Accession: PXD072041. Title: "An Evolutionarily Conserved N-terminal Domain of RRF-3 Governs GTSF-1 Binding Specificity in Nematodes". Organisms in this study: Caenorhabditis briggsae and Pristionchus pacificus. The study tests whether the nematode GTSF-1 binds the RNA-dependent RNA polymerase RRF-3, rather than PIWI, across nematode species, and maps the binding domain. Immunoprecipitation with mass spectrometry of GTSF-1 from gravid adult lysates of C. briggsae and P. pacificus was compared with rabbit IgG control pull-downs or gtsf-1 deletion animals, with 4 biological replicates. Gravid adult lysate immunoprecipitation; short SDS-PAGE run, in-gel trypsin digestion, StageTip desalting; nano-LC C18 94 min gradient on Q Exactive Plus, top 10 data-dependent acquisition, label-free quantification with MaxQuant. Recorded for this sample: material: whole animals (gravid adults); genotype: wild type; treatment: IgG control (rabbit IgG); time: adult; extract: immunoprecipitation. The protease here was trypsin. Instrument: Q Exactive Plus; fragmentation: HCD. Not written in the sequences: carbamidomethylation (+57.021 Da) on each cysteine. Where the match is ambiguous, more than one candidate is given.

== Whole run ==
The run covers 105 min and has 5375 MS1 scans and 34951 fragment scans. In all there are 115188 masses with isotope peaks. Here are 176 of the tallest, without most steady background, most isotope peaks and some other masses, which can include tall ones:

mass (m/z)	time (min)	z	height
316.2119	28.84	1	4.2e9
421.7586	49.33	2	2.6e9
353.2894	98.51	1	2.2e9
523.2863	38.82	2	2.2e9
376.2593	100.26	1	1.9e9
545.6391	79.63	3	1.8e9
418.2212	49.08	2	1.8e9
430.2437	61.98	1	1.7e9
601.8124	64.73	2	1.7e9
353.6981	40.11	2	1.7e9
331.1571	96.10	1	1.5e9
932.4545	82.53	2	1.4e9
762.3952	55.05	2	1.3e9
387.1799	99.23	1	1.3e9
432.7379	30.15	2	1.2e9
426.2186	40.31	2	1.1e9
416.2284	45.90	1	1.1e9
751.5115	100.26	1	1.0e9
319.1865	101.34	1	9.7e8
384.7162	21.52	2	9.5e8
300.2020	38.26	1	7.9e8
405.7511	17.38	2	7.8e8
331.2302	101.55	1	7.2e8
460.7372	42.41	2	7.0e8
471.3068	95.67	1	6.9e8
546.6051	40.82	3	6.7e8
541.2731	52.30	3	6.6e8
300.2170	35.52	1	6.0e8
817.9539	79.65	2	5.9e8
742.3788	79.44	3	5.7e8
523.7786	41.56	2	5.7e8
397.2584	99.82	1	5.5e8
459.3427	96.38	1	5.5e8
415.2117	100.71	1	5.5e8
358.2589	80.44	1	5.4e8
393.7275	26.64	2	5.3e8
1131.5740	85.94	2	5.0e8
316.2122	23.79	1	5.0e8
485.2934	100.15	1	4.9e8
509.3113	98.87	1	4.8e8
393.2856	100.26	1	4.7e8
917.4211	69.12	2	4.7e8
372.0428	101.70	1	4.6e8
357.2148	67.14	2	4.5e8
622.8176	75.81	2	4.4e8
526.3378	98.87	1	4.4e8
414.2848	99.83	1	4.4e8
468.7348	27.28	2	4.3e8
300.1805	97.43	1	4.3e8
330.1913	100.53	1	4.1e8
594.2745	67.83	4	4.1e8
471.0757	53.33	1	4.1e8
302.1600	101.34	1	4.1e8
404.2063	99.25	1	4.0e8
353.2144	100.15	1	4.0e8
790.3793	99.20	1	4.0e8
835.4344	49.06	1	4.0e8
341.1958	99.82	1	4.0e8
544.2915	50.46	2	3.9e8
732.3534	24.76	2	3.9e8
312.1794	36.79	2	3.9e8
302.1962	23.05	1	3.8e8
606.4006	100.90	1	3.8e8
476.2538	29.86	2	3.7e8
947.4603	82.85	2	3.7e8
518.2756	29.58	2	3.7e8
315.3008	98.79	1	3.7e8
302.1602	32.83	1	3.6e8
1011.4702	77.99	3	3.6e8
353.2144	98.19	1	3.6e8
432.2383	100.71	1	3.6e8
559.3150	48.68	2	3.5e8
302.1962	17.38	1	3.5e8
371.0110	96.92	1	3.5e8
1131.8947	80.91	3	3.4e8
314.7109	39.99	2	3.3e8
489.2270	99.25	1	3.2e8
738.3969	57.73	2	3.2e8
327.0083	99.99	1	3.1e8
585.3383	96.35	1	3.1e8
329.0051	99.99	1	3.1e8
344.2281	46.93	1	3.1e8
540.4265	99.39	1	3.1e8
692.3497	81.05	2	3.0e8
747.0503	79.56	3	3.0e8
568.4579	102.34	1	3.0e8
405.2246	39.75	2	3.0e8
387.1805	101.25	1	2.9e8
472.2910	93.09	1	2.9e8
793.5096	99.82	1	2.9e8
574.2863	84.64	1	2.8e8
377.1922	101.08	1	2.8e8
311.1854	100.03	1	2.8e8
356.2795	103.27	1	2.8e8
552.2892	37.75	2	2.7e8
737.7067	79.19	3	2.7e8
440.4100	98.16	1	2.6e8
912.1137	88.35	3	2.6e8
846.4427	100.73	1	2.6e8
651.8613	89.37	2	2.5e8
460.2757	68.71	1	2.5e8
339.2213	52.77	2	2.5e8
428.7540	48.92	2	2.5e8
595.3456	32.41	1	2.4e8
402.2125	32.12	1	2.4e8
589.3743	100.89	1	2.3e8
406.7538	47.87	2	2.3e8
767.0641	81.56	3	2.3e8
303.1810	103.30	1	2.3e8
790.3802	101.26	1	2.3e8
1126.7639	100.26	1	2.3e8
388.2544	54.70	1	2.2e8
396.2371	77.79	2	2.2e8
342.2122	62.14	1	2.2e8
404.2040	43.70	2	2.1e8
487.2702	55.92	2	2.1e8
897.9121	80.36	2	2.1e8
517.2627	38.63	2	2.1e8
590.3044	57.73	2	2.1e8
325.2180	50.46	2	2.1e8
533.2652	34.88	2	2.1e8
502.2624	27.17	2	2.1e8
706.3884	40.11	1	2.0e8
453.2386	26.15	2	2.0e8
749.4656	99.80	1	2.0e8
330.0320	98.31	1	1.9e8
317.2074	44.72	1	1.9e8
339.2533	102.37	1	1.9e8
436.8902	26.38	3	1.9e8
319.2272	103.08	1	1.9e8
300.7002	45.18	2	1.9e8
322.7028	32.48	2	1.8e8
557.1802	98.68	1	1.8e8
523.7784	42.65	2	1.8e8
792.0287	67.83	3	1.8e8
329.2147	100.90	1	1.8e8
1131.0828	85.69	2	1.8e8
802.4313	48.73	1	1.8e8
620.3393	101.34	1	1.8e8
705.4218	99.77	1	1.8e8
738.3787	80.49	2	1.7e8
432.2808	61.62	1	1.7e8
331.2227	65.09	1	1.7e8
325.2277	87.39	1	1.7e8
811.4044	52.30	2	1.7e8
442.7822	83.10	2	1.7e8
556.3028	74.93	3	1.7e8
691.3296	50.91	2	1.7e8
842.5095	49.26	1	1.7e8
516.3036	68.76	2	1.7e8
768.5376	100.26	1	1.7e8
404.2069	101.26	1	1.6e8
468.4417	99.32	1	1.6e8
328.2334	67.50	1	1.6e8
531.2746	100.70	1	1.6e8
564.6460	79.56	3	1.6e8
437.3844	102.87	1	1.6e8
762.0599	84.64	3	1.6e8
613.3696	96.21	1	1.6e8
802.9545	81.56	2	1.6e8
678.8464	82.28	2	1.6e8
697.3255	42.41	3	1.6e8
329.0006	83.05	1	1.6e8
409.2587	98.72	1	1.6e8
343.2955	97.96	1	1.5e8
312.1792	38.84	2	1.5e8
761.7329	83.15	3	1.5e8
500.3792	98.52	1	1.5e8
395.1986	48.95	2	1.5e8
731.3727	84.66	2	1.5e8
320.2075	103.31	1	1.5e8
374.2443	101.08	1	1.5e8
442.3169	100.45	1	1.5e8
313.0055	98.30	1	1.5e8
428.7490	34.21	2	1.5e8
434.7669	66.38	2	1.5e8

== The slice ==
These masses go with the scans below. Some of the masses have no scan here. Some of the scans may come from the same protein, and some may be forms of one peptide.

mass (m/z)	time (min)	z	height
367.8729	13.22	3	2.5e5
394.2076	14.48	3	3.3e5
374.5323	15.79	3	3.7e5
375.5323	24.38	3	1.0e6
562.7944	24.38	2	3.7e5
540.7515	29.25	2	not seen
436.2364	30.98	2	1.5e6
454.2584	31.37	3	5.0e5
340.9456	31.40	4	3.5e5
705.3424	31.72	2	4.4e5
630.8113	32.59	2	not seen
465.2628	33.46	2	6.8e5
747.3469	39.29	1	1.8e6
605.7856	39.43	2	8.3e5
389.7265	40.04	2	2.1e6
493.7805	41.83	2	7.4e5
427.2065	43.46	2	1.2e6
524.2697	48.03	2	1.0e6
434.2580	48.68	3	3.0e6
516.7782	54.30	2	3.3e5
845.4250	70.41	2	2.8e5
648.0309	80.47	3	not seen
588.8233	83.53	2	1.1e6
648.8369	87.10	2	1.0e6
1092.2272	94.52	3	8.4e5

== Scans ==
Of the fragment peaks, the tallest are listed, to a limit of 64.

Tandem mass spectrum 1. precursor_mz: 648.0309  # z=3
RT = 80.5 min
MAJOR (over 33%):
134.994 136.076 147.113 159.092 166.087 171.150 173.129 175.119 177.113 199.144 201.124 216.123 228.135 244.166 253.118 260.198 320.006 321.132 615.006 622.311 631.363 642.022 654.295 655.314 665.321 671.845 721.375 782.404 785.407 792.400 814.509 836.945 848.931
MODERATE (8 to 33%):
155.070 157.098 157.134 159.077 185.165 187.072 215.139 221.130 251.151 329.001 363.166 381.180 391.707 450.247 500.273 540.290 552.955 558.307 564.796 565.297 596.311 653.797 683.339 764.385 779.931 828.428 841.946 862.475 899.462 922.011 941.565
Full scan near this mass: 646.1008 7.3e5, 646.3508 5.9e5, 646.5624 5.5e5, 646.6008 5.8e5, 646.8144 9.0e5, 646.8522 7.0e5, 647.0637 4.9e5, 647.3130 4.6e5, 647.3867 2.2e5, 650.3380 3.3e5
Possible sequences: {"VGINHLLDHEDVVQIIK": "confident"}
Source protein: 50S ribosome-binding GTPase (WBGene00305185, A0A8R1Z718, Pristionchus pacificus)
Peak annotations: 147.113 y(1), 785.407 b(14)++, 615.006 y(16)+++, 721.375 b(13)++, 671.845 b(12)++, 622.311 b(11)++, 836.945 y(14)++, 814.509 y(7), 260.198 y(2), 642.022 parent-H2O+++, 500.273 b(9)++, 922.011 y(16)++, 779.931 y(13)++, 565.297 b(10)++ M+1, 862.475 b(8), 828.428 y(14)-NH3++, 841.946 b(15)++, 564.796 b(10)++, 558.307 y(14)+++, 157.098 b(2)

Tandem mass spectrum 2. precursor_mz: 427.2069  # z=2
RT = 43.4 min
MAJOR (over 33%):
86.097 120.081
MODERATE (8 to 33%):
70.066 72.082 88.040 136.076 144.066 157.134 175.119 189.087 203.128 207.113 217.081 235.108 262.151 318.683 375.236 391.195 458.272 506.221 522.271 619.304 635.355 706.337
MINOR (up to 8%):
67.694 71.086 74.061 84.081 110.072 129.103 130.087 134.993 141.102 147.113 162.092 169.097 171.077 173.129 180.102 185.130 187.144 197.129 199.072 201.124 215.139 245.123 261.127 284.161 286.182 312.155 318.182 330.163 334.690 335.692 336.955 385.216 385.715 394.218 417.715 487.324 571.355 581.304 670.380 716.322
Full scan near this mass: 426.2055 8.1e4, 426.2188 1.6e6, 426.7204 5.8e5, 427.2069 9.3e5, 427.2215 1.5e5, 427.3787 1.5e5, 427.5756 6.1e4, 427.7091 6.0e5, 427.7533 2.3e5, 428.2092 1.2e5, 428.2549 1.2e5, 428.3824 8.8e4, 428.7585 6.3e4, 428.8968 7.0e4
Possible sequences: {"FSIDESR": "confident"}
Source protein: Methionine synthase reductase (WBGene00108143, A0A2A6CZH5, Pristionchus pacificus)
Peak annotations: 120.081 imm(F), 86.097 imm(L/I), 207.113 a(2), 706.337 y(6), 619.304 y(5), 189.087 int ES-CO, 506.221 y(4), 262.151 y(2), 235.108 b(2), 217.081 int ES, 175.119 y(1), 391.195 y(3), 88.040 imm(D), 199.072 int ES-H2O, 173.129 int SI-CO, 201.124 int SI, 245.123 y(2)-NH3

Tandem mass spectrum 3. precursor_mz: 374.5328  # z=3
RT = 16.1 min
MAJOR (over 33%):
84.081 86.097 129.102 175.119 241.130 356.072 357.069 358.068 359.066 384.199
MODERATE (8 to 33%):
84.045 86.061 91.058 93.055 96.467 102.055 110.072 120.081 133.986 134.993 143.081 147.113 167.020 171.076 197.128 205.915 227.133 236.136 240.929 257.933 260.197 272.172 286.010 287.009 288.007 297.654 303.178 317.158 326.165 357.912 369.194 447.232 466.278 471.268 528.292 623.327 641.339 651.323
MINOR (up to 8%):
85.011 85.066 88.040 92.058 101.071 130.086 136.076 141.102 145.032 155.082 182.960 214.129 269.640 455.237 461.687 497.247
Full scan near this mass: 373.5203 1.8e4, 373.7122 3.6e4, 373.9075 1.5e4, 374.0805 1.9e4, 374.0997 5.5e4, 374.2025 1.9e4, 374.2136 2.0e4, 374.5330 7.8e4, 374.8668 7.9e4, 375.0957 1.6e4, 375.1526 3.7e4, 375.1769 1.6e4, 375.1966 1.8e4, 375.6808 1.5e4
Possible sequences: no reliable match

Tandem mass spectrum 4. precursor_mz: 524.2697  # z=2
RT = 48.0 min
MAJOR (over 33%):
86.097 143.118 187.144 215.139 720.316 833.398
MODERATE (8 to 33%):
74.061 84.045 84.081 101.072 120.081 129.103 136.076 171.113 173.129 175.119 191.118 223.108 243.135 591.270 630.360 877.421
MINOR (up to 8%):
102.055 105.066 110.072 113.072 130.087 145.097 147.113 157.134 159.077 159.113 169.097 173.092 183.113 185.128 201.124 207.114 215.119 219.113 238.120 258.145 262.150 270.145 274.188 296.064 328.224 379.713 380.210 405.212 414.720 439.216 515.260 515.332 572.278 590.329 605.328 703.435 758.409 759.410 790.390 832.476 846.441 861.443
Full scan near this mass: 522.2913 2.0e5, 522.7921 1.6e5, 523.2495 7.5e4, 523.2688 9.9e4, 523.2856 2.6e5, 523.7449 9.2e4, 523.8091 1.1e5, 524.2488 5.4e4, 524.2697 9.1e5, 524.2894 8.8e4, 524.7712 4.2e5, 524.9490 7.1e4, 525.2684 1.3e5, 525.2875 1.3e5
Possible sequences: {"GLSCDQLVR": "likely"}
Source protein: Peptidase (WBGene00276713, A0A2A6CFV4, Pristionchus pacificus), if the peptide is right
Peak annotations: 86.097 imm(L/I), 143.118 a(2), 877.421 y(7), 175.119 y(1), 630.360 y(5), 171.113 b(2), 84.045 imm(Q-NH3), 101.072 imm(Q), 515.260 parent-H2O++, 790.390 y(6), 258.145 b(3), 515.332 y(4), 274.188 y(2), 439.216 y(7)++

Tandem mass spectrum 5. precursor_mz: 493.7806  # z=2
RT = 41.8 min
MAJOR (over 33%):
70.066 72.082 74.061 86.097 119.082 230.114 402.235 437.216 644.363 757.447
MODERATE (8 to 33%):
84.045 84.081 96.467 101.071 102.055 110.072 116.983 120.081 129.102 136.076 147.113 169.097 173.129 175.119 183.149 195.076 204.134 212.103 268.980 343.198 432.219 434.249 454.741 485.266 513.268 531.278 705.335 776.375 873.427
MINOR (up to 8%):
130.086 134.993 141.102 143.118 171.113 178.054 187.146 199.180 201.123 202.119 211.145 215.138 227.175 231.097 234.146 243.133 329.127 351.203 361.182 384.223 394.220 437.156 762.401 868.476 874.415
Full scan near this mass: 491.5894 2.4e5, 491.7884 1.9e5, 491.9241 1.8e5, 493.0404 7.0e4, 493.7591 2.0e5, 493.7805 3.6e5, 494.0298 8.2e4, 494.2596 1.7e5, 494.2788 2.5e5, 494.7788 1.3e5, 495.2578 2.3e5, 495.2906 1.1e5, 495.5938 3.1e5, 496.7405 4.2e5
Possible sequences: {"TQLLEPTGK": "confident"}
Source protein: 50S ribosome-binding GTPase (WBGene00305185, A0A8R1Z718, Pristionchus pacificus)
Peak annotations: 230.114 b(2), 86.097 imm(L/I), 757.447 y(7), 402.235 y(4), 74.061 a(1), 70.066 imm(P), 644.363 y(6), 343.198 b(3), 129.102 y(1)-H2O, 84.081 imm(K-NH3), 147.113 y(1), 84.045 imm(E-H2O), 531.278 y(5), 434.249 y(8)-H2O++, 204.134 y(2), 101.071 imm(Q), 513.268 y(5)-H2O, 102.055 imm(E), 212.103 b(2)-H2O, 485.266 parent-NH3++, 199.180 int LL-CO, 227.175 int LL, 868.476 y(8)-NH3, 130.086 y(1)-NH3, 243.133 int LE, 202.119 a(2), 384.223 y(4)-H2O, 215.138 int LE-CO

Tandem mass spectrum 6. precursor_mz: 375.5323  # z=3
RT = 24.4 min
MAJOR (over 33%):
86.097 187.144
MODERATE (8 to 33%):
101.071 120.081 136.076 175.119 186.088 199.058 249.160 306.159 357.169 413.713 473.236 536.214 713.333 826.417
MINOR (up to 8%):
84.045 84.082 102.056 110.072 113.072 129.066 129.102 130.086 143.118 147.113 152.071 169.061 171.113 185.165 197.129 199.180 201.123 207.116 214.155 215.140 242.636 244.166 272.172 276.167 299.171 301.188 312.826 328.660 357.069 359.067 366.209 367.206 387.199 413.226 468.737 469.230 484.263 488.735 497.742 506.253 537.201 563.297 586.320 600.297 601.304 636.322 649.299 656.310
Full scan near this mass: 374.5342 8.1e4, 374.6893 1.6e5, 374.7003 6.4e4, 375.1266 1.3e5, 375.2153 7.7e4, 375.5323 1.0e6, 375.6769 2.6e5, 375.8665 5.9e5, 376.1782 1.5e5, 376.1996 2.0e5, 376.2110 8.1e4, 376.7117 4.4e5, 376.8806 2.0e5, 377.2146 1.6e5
Possible sequences: {"IGQLGGDAHTR": "confident"}
Source protein: Uncharacterized protein (WBGene00118433, A0A2A6BWG6, Pristionchus pacificus)
Peak annotations: 86.097 imm(L/I), 186.088 int GQ, 713.333 y(7), 357.169 y(7)++, 101.071 imm(Q), 175.119 y(1), 413.713 y(8)++, 826.417 y(8), 469.230 y(9)-NH3++, 171.113 b(2), 299.171 b(3), 84.045 imm(Q-NH3), 143.118 a(2), 484.263 y(4), 242.636 y(4)++, 276.167 y(2), 506.253 y(10)++, 656.310 y(6), 207.116 y(3)++, 110.072 imm(H), 328.660 y(6)++, 413.226 y(3), 468.737 y(9)-H2O++, 497.742 y(10)-NH3++

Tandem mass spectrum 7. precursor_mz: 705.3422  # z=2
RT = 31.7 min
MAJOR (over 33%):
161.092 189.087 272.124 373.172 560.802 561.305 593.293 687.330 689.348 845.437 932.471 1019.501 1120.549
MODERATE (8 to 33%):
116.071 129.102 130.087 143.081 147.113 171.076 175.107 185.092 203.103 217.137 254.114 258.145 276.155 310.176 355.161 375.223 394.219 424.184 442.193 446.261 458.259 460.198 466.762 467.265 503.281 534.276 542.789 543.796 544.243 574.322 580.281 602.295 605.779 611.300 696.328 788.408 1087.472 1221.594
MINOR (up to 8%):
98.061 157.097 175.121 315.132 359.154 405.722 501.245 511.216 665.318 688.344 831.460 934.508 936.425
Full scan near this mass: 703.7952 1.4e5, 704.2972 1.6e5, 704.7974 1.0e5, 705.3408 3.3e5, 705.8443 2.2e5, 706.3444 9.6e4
Possible sequences: {"STTTSSGVDAGAVEK": "confident"}
Source protein: Calponin-homology (CH) domain-containing protein (WBGene00089718, A0A8R1Y4E6, Pristionchus pacificus)
Peak annotations: 1019.501 y(11), 932.471 y(10), 845.437 y(9), 272.124 b(3)-H2O, 189.087 b(2), 1120.549 y(12), 689.348 y(7), 161.092 a(2), 373.172 b(4)-H2O, 147.113 y(1), 171.076 b(2)-H2O, 203.103 int TT, 574.322 y(6), 1221.594 y(13), 375.223 y(3), 788.408 y(8), 185.092 int TT-H2O, 503.281 y(5), 129.102 y(1)-H2O, 175.107 int TT-CO, 276.155 y(2), 602.295 y(13)-H2O++, 446.261 y(4), 130.087 y(1)-NH3, 611.300 y(13)++, 258.145 y(2)-H2O, 315.132 int DAGA, 157.097 int GV, 501.245 y(11)-H2O++, 359.154 int SGVD

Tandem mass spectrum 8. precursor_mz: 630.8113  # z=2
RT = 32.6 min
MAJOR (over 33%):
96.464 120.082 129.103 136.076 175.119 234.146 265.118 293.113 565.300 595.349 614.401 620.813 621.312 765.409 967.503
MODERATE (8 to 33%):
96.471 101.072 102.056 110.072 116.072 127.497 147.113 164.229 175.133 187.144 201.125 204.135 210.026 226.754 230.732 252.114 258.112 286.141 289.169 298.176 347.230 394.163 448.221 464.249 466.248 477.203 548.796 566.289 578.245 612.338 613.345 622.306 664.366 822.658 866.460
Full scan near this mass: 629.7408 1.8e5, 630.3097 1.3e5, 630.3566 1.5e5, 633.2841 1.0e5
Possible sequences: {"YETTTVTTSTR via the M+1 peak": "confident"}
Source protein: Calponin-homology (CH) domain-containing protein (WBGene00089718, A0A8R1Y4E6, Pristionchus pacificus)
Peak annotations: 175.119 y(1), 967.503 y(9), 621.312 parent-H2O++, 136.076 imm(Y), 265.118 a(2), 293.113 b(2), 565.300 y(5), 765.409 y(7), 664.366 y(6), 866.460 y(8), 394.163 b(3), 201.125 int TV, 464.249 y(4), 477.203 b(4)-H2O, 578.245 b(5)-H2O, 102.056 imm(E)

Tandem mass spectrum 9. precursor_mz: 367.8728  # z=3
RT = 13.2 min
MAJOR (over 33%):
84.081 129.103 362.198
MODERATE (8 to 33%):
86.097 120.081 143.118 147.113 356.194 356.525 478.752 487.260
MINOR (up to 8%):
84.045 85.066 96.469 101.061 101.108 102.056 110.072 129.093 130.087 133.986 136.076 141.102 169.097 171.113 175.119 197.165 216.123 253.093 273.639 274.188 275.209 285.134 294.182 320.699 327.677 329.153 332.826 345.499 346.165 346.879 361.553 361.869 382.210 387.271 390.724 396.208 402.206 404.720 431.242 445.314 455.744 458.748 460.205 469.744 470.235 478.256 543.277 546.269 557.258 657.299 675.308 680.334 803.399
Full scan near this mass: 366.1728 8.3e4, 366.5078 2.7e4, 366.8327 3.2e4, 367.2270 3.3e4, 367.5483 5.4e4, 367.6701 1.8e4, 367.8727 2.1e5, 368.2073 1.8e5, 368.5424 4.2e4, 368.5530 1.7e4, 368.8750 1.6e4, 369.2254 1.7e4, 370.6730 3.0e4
Possible sequences: {"KGLKEDHFK": "confident"}
Source protein: Methionine synthase reductase (WBGene00108143, A0A2A6CZH5, Pristionchus pacificus)
Peak annotations: 84.081 imm(K-NH3), 362.198 parent-NH3+++, 129.103 y(1)-H2O, 487.260 y(8)++, 147.113 y(1), 86.097 imm(L/I), 120.081 imm(F), 478.752 y(8)-NH3++, 143.118 int GL-CO, 130.087 y(1)-NH3, 110.072 imm(H), 402.206 y(6)++, 675.308 y(5), 294.182 y(2), 361.869 parent-H2O+++, 478.256 b(8)++, 431.242 y(3), 216.123 y(3)++, 84.045 imm(E-H2O), 469.744 b(8)-NH3++, 404.720 b(7)++, 169.097 b(2)-NH3, 396.208 b(7)-NH3++, 102.056 imm(E), 273.639 y(4)++, 803.399 y(6), 101.108 a(1), 546.269 y(4), 171.113 int GL, 458.748 y(7)++, 657.299 y(5)-H2O, 329.153 y(5)-H2O++, 327.677 b(6)-NH3++, 285.134 int HF, 141.102 b(3)-H2O++, 253.093 int DH

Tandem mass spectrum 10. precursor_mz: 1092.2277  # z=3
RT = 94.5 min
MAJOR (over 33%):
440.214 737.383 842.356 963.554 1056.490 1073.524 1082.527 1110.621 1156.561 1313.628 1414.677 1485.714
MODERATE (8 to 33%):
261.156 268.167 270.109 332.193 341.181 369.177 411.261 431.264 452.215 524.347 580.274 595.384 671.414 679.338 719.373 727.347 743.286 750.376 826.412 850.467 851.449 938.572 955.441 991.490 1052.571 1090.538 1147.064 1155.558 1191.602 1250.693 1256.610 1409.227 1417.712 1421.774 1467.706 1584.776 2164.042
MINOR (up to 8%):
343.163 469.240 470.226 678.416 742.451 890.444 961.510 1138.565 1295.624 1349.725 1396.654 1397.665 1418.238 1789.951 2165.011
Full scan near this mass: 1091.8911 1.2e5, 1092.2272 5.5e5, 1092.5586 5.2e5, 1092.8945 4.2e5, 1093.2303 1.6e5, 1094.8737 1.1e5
Possible sequences: unidentified

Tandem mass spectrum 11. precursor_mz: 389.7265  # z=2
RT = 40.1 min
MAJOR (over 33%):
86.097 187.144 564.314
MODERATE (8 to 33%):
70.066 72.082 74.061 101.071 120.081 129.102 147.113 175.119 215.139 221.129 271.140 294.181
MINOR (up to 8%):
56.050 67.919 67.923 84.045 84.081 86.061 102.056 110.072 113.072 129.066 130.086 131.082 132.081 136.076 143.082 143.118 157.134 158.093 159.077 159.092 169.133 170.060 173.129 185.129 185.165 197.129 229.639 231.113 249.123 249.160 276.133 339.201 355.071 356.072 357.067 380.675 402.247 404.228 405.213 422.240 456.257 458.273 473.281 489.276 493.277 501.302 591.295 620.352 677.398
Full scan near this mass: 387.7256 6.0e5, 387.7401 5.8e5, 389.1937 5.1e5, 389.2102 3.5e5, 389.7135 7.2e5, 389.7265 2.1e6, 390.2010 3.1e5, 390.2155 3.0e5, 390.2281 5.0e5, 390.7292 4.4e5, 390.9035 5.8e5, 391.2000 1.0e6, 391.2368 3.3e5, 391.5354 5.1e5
Possible sequences: {"TLAAQFK": "confident"}
Source protein: 50S ribosome-binding GTPase (WBGene00305185, A0A8R1Z718, Pristionchus pacificus)
Peak annotations: 187.144 a(2), 86.097 imm(L/I), 564.314 y(5), 120.081 imm(F), 215.139 b(2), 74.061 a(1), 101.071 imm(Q), 147.113 y(1), 129.102 y(1)-H2O, 294.181 y(2), 271.140 int AAQ, 84.081 imm(K-NH3), 84.045 imm(Q-NH3), 493.277 y(4), 130.086 y(1)-NH3, 197.129 b(2)-H2O, 677.398 y(6), 405.213 y(3)-NH3, 422.240 y(3), 143.082 int AA, 339.201 y(6)++, 185.129 int LA, 157.134 int LA-CO, 404.228 y(3)-H2O, 276.133 int QF

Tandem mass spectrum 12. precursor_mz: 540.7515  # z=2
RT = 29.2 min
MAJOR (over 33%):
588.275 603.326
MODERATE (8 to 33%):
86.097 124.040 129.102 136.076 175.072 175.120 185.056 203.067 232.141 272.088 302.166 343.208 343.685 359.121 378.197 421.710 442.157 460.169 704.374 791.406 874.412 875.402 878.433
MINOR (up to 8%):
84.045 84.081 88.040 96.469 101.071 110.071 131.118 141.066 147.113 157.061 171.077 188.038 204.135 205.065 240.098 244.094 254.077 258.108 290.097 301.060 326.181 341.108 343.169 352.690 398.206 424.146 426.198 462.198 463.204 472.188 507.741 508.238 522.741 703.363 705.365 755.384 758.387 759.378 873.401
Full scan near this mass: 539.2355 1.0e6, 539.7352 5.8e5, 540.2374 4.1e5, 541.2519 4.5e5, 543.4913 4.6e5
Possible sequences: {"DSSSTPYPAR": "confident"}
Source protein: Methionine synthase reductase (WBGene00108143, A0A2A6CZH5, Pristionchus pacificus)
Peak annotations: 603.326 y(5), 272.088 b(3)-H2O, 175.072 a(2), 791.406 y(7), 203.067 b(2), 343.208 y(3), 302.166 y(5)++, 704.374 y(6), 878.433 y(8), 136.076 imm(Y), 175.120 y(1), 343.685 y(6)-H2O++, 460.169 b(5)-H2O, 185.056 b(2)-H2O, 359.121 b(4)-H2O, 290.097 b(3), 352.690 y(6)++, 88.040 a(1), 326.181 y(3)-NH3

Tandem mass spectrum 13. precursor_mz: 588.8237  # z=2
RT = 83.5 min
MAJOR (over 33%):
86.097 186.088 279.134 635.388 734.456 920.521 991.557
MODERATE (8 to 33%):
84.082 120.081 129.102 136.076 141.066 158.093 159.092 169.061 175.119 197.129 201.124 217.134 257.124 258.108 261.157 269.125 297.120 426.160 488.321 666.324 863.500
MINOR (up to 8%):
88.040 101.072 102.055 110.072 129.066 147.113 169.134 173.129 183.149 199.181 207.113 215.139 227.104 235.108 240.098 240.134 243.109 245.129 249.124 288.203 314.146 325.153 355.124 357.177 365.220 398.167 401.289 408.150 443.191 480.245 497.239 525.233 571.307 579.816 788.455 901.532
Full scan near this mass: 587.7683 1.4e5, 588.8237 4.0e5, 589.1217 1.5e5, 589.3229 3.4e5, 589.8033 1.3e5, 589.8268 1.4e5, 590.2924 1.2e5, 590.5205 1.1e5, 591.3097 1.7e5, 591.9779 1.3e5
Possible sequences: {"ANAGEVFSLLR": "confident"}
Source protein: Methionine synthase reductase (WBGene00108143, A0A2A6CZH5, Pristionchus pacificus)
Peak annotations: 186.088 b(2), 86.097 imm(L/I), 635.388 y(5), 920.521 y(8), 734.456 y(6), 991.557 y(9), 120.081 imm(F), 488.321 y(4), 257.124 b(3), 169.061 b(2)-NH3, 297.120 b(4)-NH3, 863.500 y(7), 175.119 y(1), 158.093 a(2), 426.160 b(5)-NH3, 258.108 int AGE, 201.124 int SL, 443.191 b(5), 173.129 int SL-CO, 207.113 int FS-CO, 288.203 y(2), 525.233 b(6)-NH3, 102.055 imm(E), 579.816 parent-H2O++, 314.146 b(4), 240.098 b(3)-NH3, 129.066 int AG, 235.108 int FS, 401.289 y(3), 101.072 int AG-CO, 357.177 int AGEV, 243.109 int NAG

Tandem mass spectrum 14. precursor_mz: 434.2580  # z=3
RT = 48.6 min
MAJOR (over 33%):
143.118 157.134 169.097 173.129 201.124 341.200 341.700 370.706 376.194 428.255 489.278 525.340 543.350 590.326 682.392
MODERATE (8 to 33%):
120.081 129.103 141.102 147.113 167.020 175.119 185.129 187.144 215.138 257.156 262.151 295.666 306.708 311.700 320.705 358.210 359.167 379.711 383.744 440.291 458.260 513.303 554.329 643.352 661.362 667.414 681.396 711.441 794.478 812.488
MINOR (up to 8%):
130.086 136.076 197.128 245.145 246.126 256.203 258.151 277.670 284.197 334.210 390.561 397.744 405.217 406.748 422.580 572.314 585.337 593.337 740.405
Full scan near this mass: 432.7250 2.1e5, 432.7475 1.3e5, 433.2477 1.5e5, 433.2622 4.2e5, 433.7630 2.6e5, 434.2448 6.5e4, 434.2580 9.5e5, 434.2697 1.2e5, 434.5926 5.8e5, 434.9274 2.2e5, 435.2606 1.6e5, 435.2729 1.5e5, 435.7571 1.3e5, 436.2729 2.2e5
Possible sequences: none found

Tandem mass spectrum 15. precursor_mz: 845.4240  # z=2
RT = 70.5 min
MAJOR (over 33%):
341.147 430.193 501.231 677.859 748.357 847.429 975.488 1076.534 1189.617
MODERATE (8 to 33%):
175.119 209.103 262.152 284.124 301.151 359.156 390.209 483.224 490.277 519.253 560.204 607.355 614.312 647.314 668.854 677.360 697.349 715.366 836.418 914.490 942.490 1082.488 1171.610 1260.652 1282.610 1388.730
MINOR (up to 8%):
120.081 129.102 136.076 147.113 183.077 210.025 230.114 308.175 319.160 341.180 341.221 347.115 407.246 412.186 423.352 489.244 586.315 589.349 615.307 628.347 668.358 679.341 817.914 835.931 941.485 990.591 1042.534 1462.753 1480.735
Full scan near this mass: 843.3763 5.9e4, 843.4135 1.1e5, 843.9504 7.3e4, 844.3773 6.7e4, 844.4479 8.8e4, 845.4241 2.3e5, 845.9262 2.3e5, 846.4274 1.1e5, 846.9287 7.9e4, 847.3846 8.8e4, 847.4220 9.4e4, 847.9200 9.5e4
Possible sequences: {"(ac)-SATGAALTQVTQEQSR": "confident"}
Source protein: Histone deacetylase (WBGene00305145, A0A8R1Z3M1, Pristionchus pacificus)
Peak annotations: 1076.534 y(9), 430.193 b(5), 501.231 b(6), 1189.617 y(10), 748.357 y(6), 341.147 b(4)-H2O, 975.488 y(8), 847.429 y(7), 359.156 b(4), 1260.652 y(11), 614.312 b(7), 715.366 b(8), 519.253 y(4), 836.418 parent-H2O++, 647.314 y(5), 262.152 y(2), 175.119 y(1), 914.490 a(10), 390.209 y(3), 284.124 b(3)-H2O, 483.224 b(6)-H2O, 1388.730 y(13), 942.490 b(10), 301.151 int ATGA, 697.349 b(8)-H2O, 1171.610 b(12), 183.077 b(2)-H2O, 230.114 int TQ, 586.315 y(10)-H2O++, 412.186 b(5)-H2O

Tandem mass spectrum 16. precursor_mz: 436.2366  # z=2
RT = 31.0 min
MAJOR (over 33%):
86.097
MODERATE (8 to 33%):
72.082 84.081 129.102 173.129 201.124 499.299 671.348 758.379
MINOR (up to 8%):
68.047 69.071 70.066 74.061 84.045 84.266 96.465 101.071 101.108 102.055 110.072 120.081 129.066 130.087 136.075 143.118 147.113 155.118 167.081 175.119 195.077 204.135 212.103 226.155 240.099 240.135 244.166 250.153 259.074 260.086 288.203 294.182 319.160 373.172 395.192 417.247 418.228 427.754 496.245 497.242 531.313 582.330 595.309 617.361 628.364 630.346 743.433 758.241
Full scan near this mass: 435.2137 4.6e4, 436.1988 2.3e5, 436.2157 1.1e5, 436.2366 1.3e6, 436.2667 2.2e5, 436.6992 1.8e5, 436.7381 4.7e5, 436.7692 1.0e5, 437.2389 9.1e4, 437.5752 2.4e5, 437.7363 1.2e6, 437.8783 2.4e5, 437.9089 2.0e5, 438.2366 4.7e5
Possible sequences: {"ISGDPNLR": "probable"}
Source protein: Methionine synthase reductase (WBGene00108143, A0A2A6CZH5, Pristionchus pacificus)
Peak annotations: 86.097 imm(L/I), 499.299 y(4), 758.379 y(7), 173.129 a(2), 201.124 b(2), 671.348 y(6), 175.119 y(1), 70.066 imm(P), 288.203 y(2), 260.086 int SGD, 212.103 int PN, 240.135 b(3)-H2O, 250.153 y(4)++, 373.172 b(4)

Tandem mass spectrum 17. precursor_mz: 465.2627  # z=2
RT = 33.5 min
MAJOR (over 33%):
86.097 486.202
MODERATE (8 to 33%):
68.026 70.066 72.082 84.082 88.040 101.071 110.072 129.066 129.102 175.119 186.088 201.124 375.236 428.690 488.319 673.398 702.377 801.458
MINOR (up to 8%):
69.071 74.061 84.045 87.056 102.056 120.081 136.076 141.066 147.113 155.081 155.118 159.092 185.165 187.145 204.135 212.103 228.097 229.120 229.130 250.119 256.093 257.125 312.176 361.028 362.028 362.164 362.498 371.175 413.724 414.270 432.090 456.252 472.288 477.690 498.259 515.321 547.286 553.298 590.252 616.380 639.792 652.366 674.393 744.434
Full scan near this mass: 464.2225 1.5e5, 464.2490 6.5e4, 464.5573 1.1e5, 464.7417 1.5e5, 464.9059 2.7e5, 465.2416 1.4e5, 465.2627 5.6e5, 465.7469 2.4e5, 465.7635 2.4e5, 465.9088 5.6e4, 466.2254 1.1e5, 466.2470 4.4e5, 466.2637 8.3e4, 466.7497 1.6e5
Possible sequences: {"GAGAGQLTVR": "confident"}
Source protein: Calponin-homology (CH) domain-containing protein (WBGene00089718, A0A8R1Y4E6, Pristionchus pacificus)
Peak annotations: 86.097 imm(L/I), 673.398 y(6), 72.082 imm(V), 186.088 b(3), 129.066 b(2), 101.071 a(2), 201.124 int TV, 175.119 y(1), 801.458 y(8), 488.319 y(4), 375.236 y(3), 229.130 a(4), 257.125 b(4), 616.380 y(5), 456.252 parent-H2O++, 744.434 y(7), 74.061 imm(T), 84.045 imm(Q-NH3)

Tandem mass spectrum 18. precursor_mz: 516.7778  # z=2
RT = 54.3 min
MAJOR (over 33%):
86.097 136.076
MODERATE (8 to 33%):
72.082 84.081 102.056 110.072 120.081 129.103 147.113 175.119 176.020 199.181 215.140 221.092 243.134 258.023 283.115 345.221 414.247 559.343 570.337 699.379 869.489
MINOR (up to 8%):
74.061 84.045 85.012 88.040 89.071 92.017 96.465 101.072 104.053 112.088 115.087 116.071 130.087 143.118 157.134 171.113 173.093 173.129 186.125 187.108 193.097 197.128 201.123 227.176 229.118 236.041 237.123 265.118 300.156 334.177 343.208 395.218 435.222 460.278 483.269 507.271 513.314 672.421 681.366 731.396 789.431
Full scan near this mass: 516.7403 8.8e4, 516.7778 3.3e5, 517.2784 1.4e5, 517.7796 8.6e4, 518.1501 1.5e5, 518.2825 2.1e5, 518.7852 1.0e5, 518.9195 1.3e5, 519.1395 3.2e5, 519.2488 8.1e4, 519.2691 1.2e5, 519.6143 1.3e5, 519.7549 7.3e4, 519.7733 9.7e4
Possible sequences: {"YGLEGVAPAR": "confident"}
Source protein: Skih-2 (WBGene00116685, A0A2A6CQQ5, Pristionchus pacificus)
Peak annotations: 86.097 imm(L/I), 136.076 imm(Y), 570.337 y(6), 699.379 y(7), 414.247 y(4), 221.092 b(2), 72.082 imm(V), 215.140 int LE-CO, 175.119 y(1), 243.134 int LE, 869.489 y(9), 102.056 imm(E), 171.113 int GL, 334.177 b(3), 343.208 y(3), 84.045 imm(E-H2O), 513.314 y(5), 143.118 int GL-CO, 300.156 int GLE, 193.097 a(2), 681.366 y(7)-H2O, 112.088 imm(R-NH3)

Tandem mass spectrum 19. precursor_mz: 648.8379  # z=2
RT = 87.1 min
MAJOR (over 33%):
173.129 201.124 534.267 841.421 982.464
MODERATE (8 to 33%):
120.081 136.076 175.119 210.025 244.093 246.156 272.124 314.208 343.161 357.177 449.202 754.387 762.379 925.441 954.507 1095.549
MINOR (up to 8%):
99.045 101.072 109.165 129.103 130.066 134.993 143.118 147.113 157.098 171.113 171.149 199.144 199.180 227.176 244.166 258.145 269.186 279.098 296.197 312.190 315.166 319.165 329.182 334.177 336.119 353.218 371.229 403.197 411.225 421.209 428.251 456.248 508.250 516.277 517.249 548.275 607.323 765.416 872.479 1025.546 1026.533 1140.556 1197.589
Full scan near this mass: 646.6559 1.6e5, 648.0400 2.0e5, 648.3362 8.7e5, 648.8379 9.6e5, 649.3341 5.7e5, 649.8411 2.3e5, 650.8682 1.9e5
Possible sequences: {"VGDALSFVFDAR": "probable"}
Source protein: Calponin-homology (CH) domain-containing protein (WBGene00089718, A0A8R1Y4E6, Pristionchus pacificus)
Peak annotations: 841.421 y(7), 175.119 y(1), 272.124 b(3), 246.156 y(2), 754.387 y(6), 954.507 y(8), 120.081 imm(F), 343.161 b(4), 357.177 int GDAL, 244.093 int GDA, 607.323 y(5), 428.251 a(5), 508.250 y(4), 1197.589 y(11), 315.166 a(4), 157.098 b(2), 1025.546 y(9), 456.248 b(5), 129.103 a(2), 334.177 int SFV, 1140.556 y(10), 421.209 y(7)++

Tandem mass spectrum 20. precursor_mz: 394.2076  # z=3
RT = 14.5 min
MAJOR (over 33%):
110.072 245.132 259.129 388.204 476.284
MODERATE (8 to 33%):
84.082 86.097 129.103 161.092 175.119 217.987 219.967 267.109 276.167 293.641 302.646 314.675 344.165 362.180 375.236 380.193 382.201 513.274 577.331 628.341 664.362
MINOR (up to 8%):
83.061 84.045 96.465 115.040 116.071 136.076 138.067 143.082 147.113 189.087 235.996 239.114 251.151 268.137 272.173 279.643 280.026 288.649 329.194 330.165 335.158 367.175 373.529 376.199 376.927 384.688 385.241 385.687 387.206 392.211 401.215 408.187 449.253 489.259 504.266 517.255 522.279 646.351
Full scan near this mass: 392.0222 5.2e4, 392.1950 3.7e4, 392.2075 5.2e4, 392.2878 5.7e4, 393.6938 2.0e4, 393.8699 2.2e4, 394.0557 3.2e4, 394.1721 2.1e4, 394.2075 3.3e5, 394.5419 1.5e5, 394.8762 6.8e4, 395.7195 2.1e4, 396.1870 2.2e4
Possible sequences: {"HELHSTTVTR": "confident"}
Source protein: Calponin-homology (CH) domain-containing protein (WBGene00089718, A0A8R1Y4E6, Pristionchus pacificus)
Peak annotations: 110.072 imm(H), 259.129 b(4)++, 388.204 parent-H2O+++, 476.284 y(4), 577.331 y(5), 664.362 y(6), 302.646 b(5)++, 175.119 y(1), 380.193 b(3), 344.165 b(6)-H2O++, 375.236 y(3), 86.097 imm(L/I), 362.180 b(3)-H2O, 267.109 b(2), 276.167 y(2), 293.641 b(5)-H2O++, 161.092 int ST-CO, 513.274 y(9)-H2O++, 401.215 y(7)++, 646.351 y(6)-H2O, 517.255 b(4), 392.211 y(7)-H2O++, 84.045 imm(E-H2O), 251.151 int LH, 239.114 a(2), 522.279 y(9)++, 489.259 a(4), 189.087 int ST

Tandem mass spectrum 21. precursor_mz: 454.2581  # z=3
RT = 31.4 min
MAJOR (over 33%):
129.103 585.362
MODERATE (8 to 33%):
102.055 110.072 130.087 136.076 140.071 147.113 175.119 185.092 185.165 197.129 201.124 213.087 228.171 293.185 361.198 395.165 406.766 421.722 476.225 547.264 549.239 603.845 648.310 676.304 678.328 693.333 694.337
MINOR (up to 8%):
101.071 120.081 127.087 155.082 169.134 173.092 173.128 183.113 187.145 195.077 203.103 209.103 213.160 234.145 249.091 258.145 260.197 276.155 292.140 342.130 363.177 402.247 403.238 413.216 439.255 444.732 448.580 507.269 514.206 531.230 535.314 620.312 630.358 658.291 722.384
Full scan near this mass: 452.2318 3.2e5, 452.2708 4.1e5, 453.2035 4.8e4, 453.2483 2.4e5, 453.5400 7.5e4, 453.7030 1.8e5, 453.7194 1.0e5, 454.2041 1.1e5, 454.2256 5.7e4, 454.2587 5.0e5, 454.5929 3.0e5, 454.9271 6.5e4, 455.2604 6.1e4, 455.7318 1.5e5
Possible sequences: {"GPHAADVKPVIEK": "confident"}
Source protein: Calponin-homology (CH) domain-containing protein (WBGene00089718, A0A8R1Y4E6, Pristionchus pacificus)
Peak annotations: 129.103 y(1)-H2O, 585.362 y(5), 102.055 imm(E), 549.239 b(6), 147.113 y(1), 293.185 y(5)++, 406.766 y(7)++, 648.310 b(7), 395.165 int HAAD, 130.087 y(1)-NH3, 110.072 imm(H), 603.845 y(11)++, 292.140 b(3), 127.087 a(2), 535.314 y(10)++, 439.255 int PVIE, 363.177 b(4), 258.145 y(2)-H2O, 276.155 y(2), 531.230 b(6)-H2O, 620.312 a(7), 155.082 b(2), 448.580 parent-NH3+++

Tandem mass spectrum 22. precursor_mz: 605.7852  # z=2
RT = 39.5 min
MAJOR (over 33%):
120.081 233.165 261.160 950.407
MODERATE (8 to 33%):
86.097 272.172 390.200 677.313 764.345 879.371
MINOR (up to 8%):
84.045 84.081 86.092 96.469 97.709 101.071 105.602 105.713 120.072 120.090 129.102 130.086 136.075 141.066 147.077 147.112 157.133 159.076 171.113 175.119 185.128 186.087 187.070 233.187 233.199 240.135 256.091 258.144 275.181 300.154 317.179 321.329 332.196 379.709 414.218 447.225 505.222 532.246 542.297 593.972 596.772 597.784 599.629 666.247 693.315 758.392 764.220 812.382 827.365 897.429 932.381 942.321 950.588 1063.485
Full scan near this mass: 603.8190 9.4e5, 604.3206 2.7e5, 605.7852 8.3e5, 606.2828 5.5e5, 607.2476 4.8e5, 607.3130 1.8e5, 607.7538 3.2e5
Possible sequences: {"FLADSATDGGEK": "confident"}
Source protein: Methionine synthase reductase (WBGene00108143, A0A2A6CZH5, Pristionchus pacificus)
Peak annotations: 233.165 a(2), 950.407 y(10), 120.081 imm(F), 261.160 b(2), 86.097 imm(L/I), 879.371 y(9), 764.345 y(8), 390.200 y(4), 677.313 y(7), 129.102 y(1)-H2O, 1063.485 y(11), 332.196 b(3), 185.128 int LA, 147.112 y(1), 932.381 y(10)-H2O, 84.081 imm(K-NH3), 447.225 b(4), 157.133 int LA-CO, 130.086 y(1)-NH3, 300.154 int LAD, 187.070 int AD, 258.144 y(2)-H2O, 84.045 imm(E-H2O), 596.772 parent-H2O++, 505.222 y(5), 532.246 y(11)++, 159.076 int SA, 141.066 int SA-H2O

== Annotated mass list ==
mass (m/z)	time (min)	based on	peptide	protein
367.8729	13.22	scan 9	KGLKEDHFK	Methionine synthase reductase (A0A2A6CZH5)
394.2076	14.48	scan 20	HELHSTTVTR	Calponin-homology (CH) domain-containing protein (A0A8R1Y4E6)
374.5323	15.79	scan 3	unassigned	-
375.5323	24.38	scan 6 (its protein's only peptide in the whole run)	IGQLGGDAHTR	Uncharacterized protein (A0A2A6BWG6) (rests on one peptide)
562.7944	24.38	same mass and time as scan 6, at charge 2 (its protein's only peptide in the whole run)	IGQLGGDAHTR	Uncharacterized protein (A0A2A6BWG6) (rests on one peptide)
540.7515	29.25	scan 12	DSSSTPYPAR	Methionine synthase reductase (A0A2A6CZH5)
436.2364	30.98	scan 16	ISGDPNLR	Methionine synthase reductase (A0A2A6CZH5)
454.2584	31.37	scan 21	GPHAADVKPVIEK	Calponin-homology (CH) domain-containing protein (A0A8R1Y4E6)
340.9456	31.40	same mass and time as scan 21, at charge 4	GPHAADVKPVIEK	Calponin-homology (CH) domain-containing protein (A0A8R1Y4E6)
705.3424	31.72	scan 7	STTTSSGVDAGAVEK	Calponin-homology (CH) domain-containing protein (A0A8R1Y4E6)
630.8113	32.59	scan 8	YETTTVTTSTR via the M+1 peak	Calponin-homology (CH) domain-containing protein (A0A8R1Y4E6)
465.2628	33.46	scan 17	GAGAGQLTVR	Calponin-homology (CH) domain-containing protein (A0A8R1Y4E6)
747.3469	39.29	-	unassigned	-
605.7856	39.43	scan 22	FLADSATDGGEK	Methionine synthase reductase (A0A2A6CZH5)
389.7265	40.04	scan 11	TLAAQFK	50S ribosome-binding GTPase (A0A8R1Z718)
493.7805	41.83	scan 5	TQLLEPTGK	50S ribosome-binding GTPase (A0A8R1Z718)
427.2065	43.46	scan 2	FSIDESR	Methionine synthase reductase (A0A2A6CZH5)
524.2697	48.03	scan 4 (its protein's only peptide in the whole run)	GLSCDQLVR (uncertain)	Peptidase (A0A2A6CFV4), if the peptide is right (rests on one peptide)
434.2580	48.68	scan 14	unassigned	-
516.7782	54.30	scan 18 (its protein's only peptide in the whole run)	YGLEGVAPAR	Skih-2 (A0A2A6CQQ5) (rests on one peptide)
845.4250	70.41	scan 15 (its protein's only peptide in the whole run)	(ac)-SATGAALTQVTQEQSR	Histone deacetylase (A0A8R1Z3M1) (rests on one peptide)
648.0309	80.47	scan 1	VGINHLLDHEDVVQIIK	50S ribosome-binding GTPase (A0A8R1Z718)
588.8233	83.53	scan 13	ANAGEVFSLLR	Methionine synthase reductase (A0A2A6CZH5)
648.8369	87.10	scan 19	VGDALSFVFDAR	Calponin-homology (CH) domain-containing protein (A0A8R1Y4E6)
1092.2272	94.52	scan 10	unassigned	-

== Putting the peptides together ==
- Scans 1, 5 and 11: 3 peptides of 50S ribosome-binding GTPase (WBGene00305185, A0A8R1Z718, Pristionchus pacificus). These scans cover residues 39-47, 327-333 and 349-365 of its 366 residues.
- Scans 2, 9, 12, 13, 16 and 22: 6 peptides of Methionine synthase reductase (WBGene00108143, A0A2A6CZH5, Pristionchus pacificus). These scans cover residues 80-88, 156-162, 234-241, 397-408 and 627-647 of its 699 residues.
- Scans 7, 8, 17, 19, 20 and 21: 6 peptides of Calponin-homology (CH) domain-containing protein (WBGene00089718, A0A8R1Y4E6, Pristionchus pacificus). These scans cover residues 1510-1524, 1702-1711, 1830-1840, 2377-2389, 3318-3329 and 3749-3758 of its 3899 residues.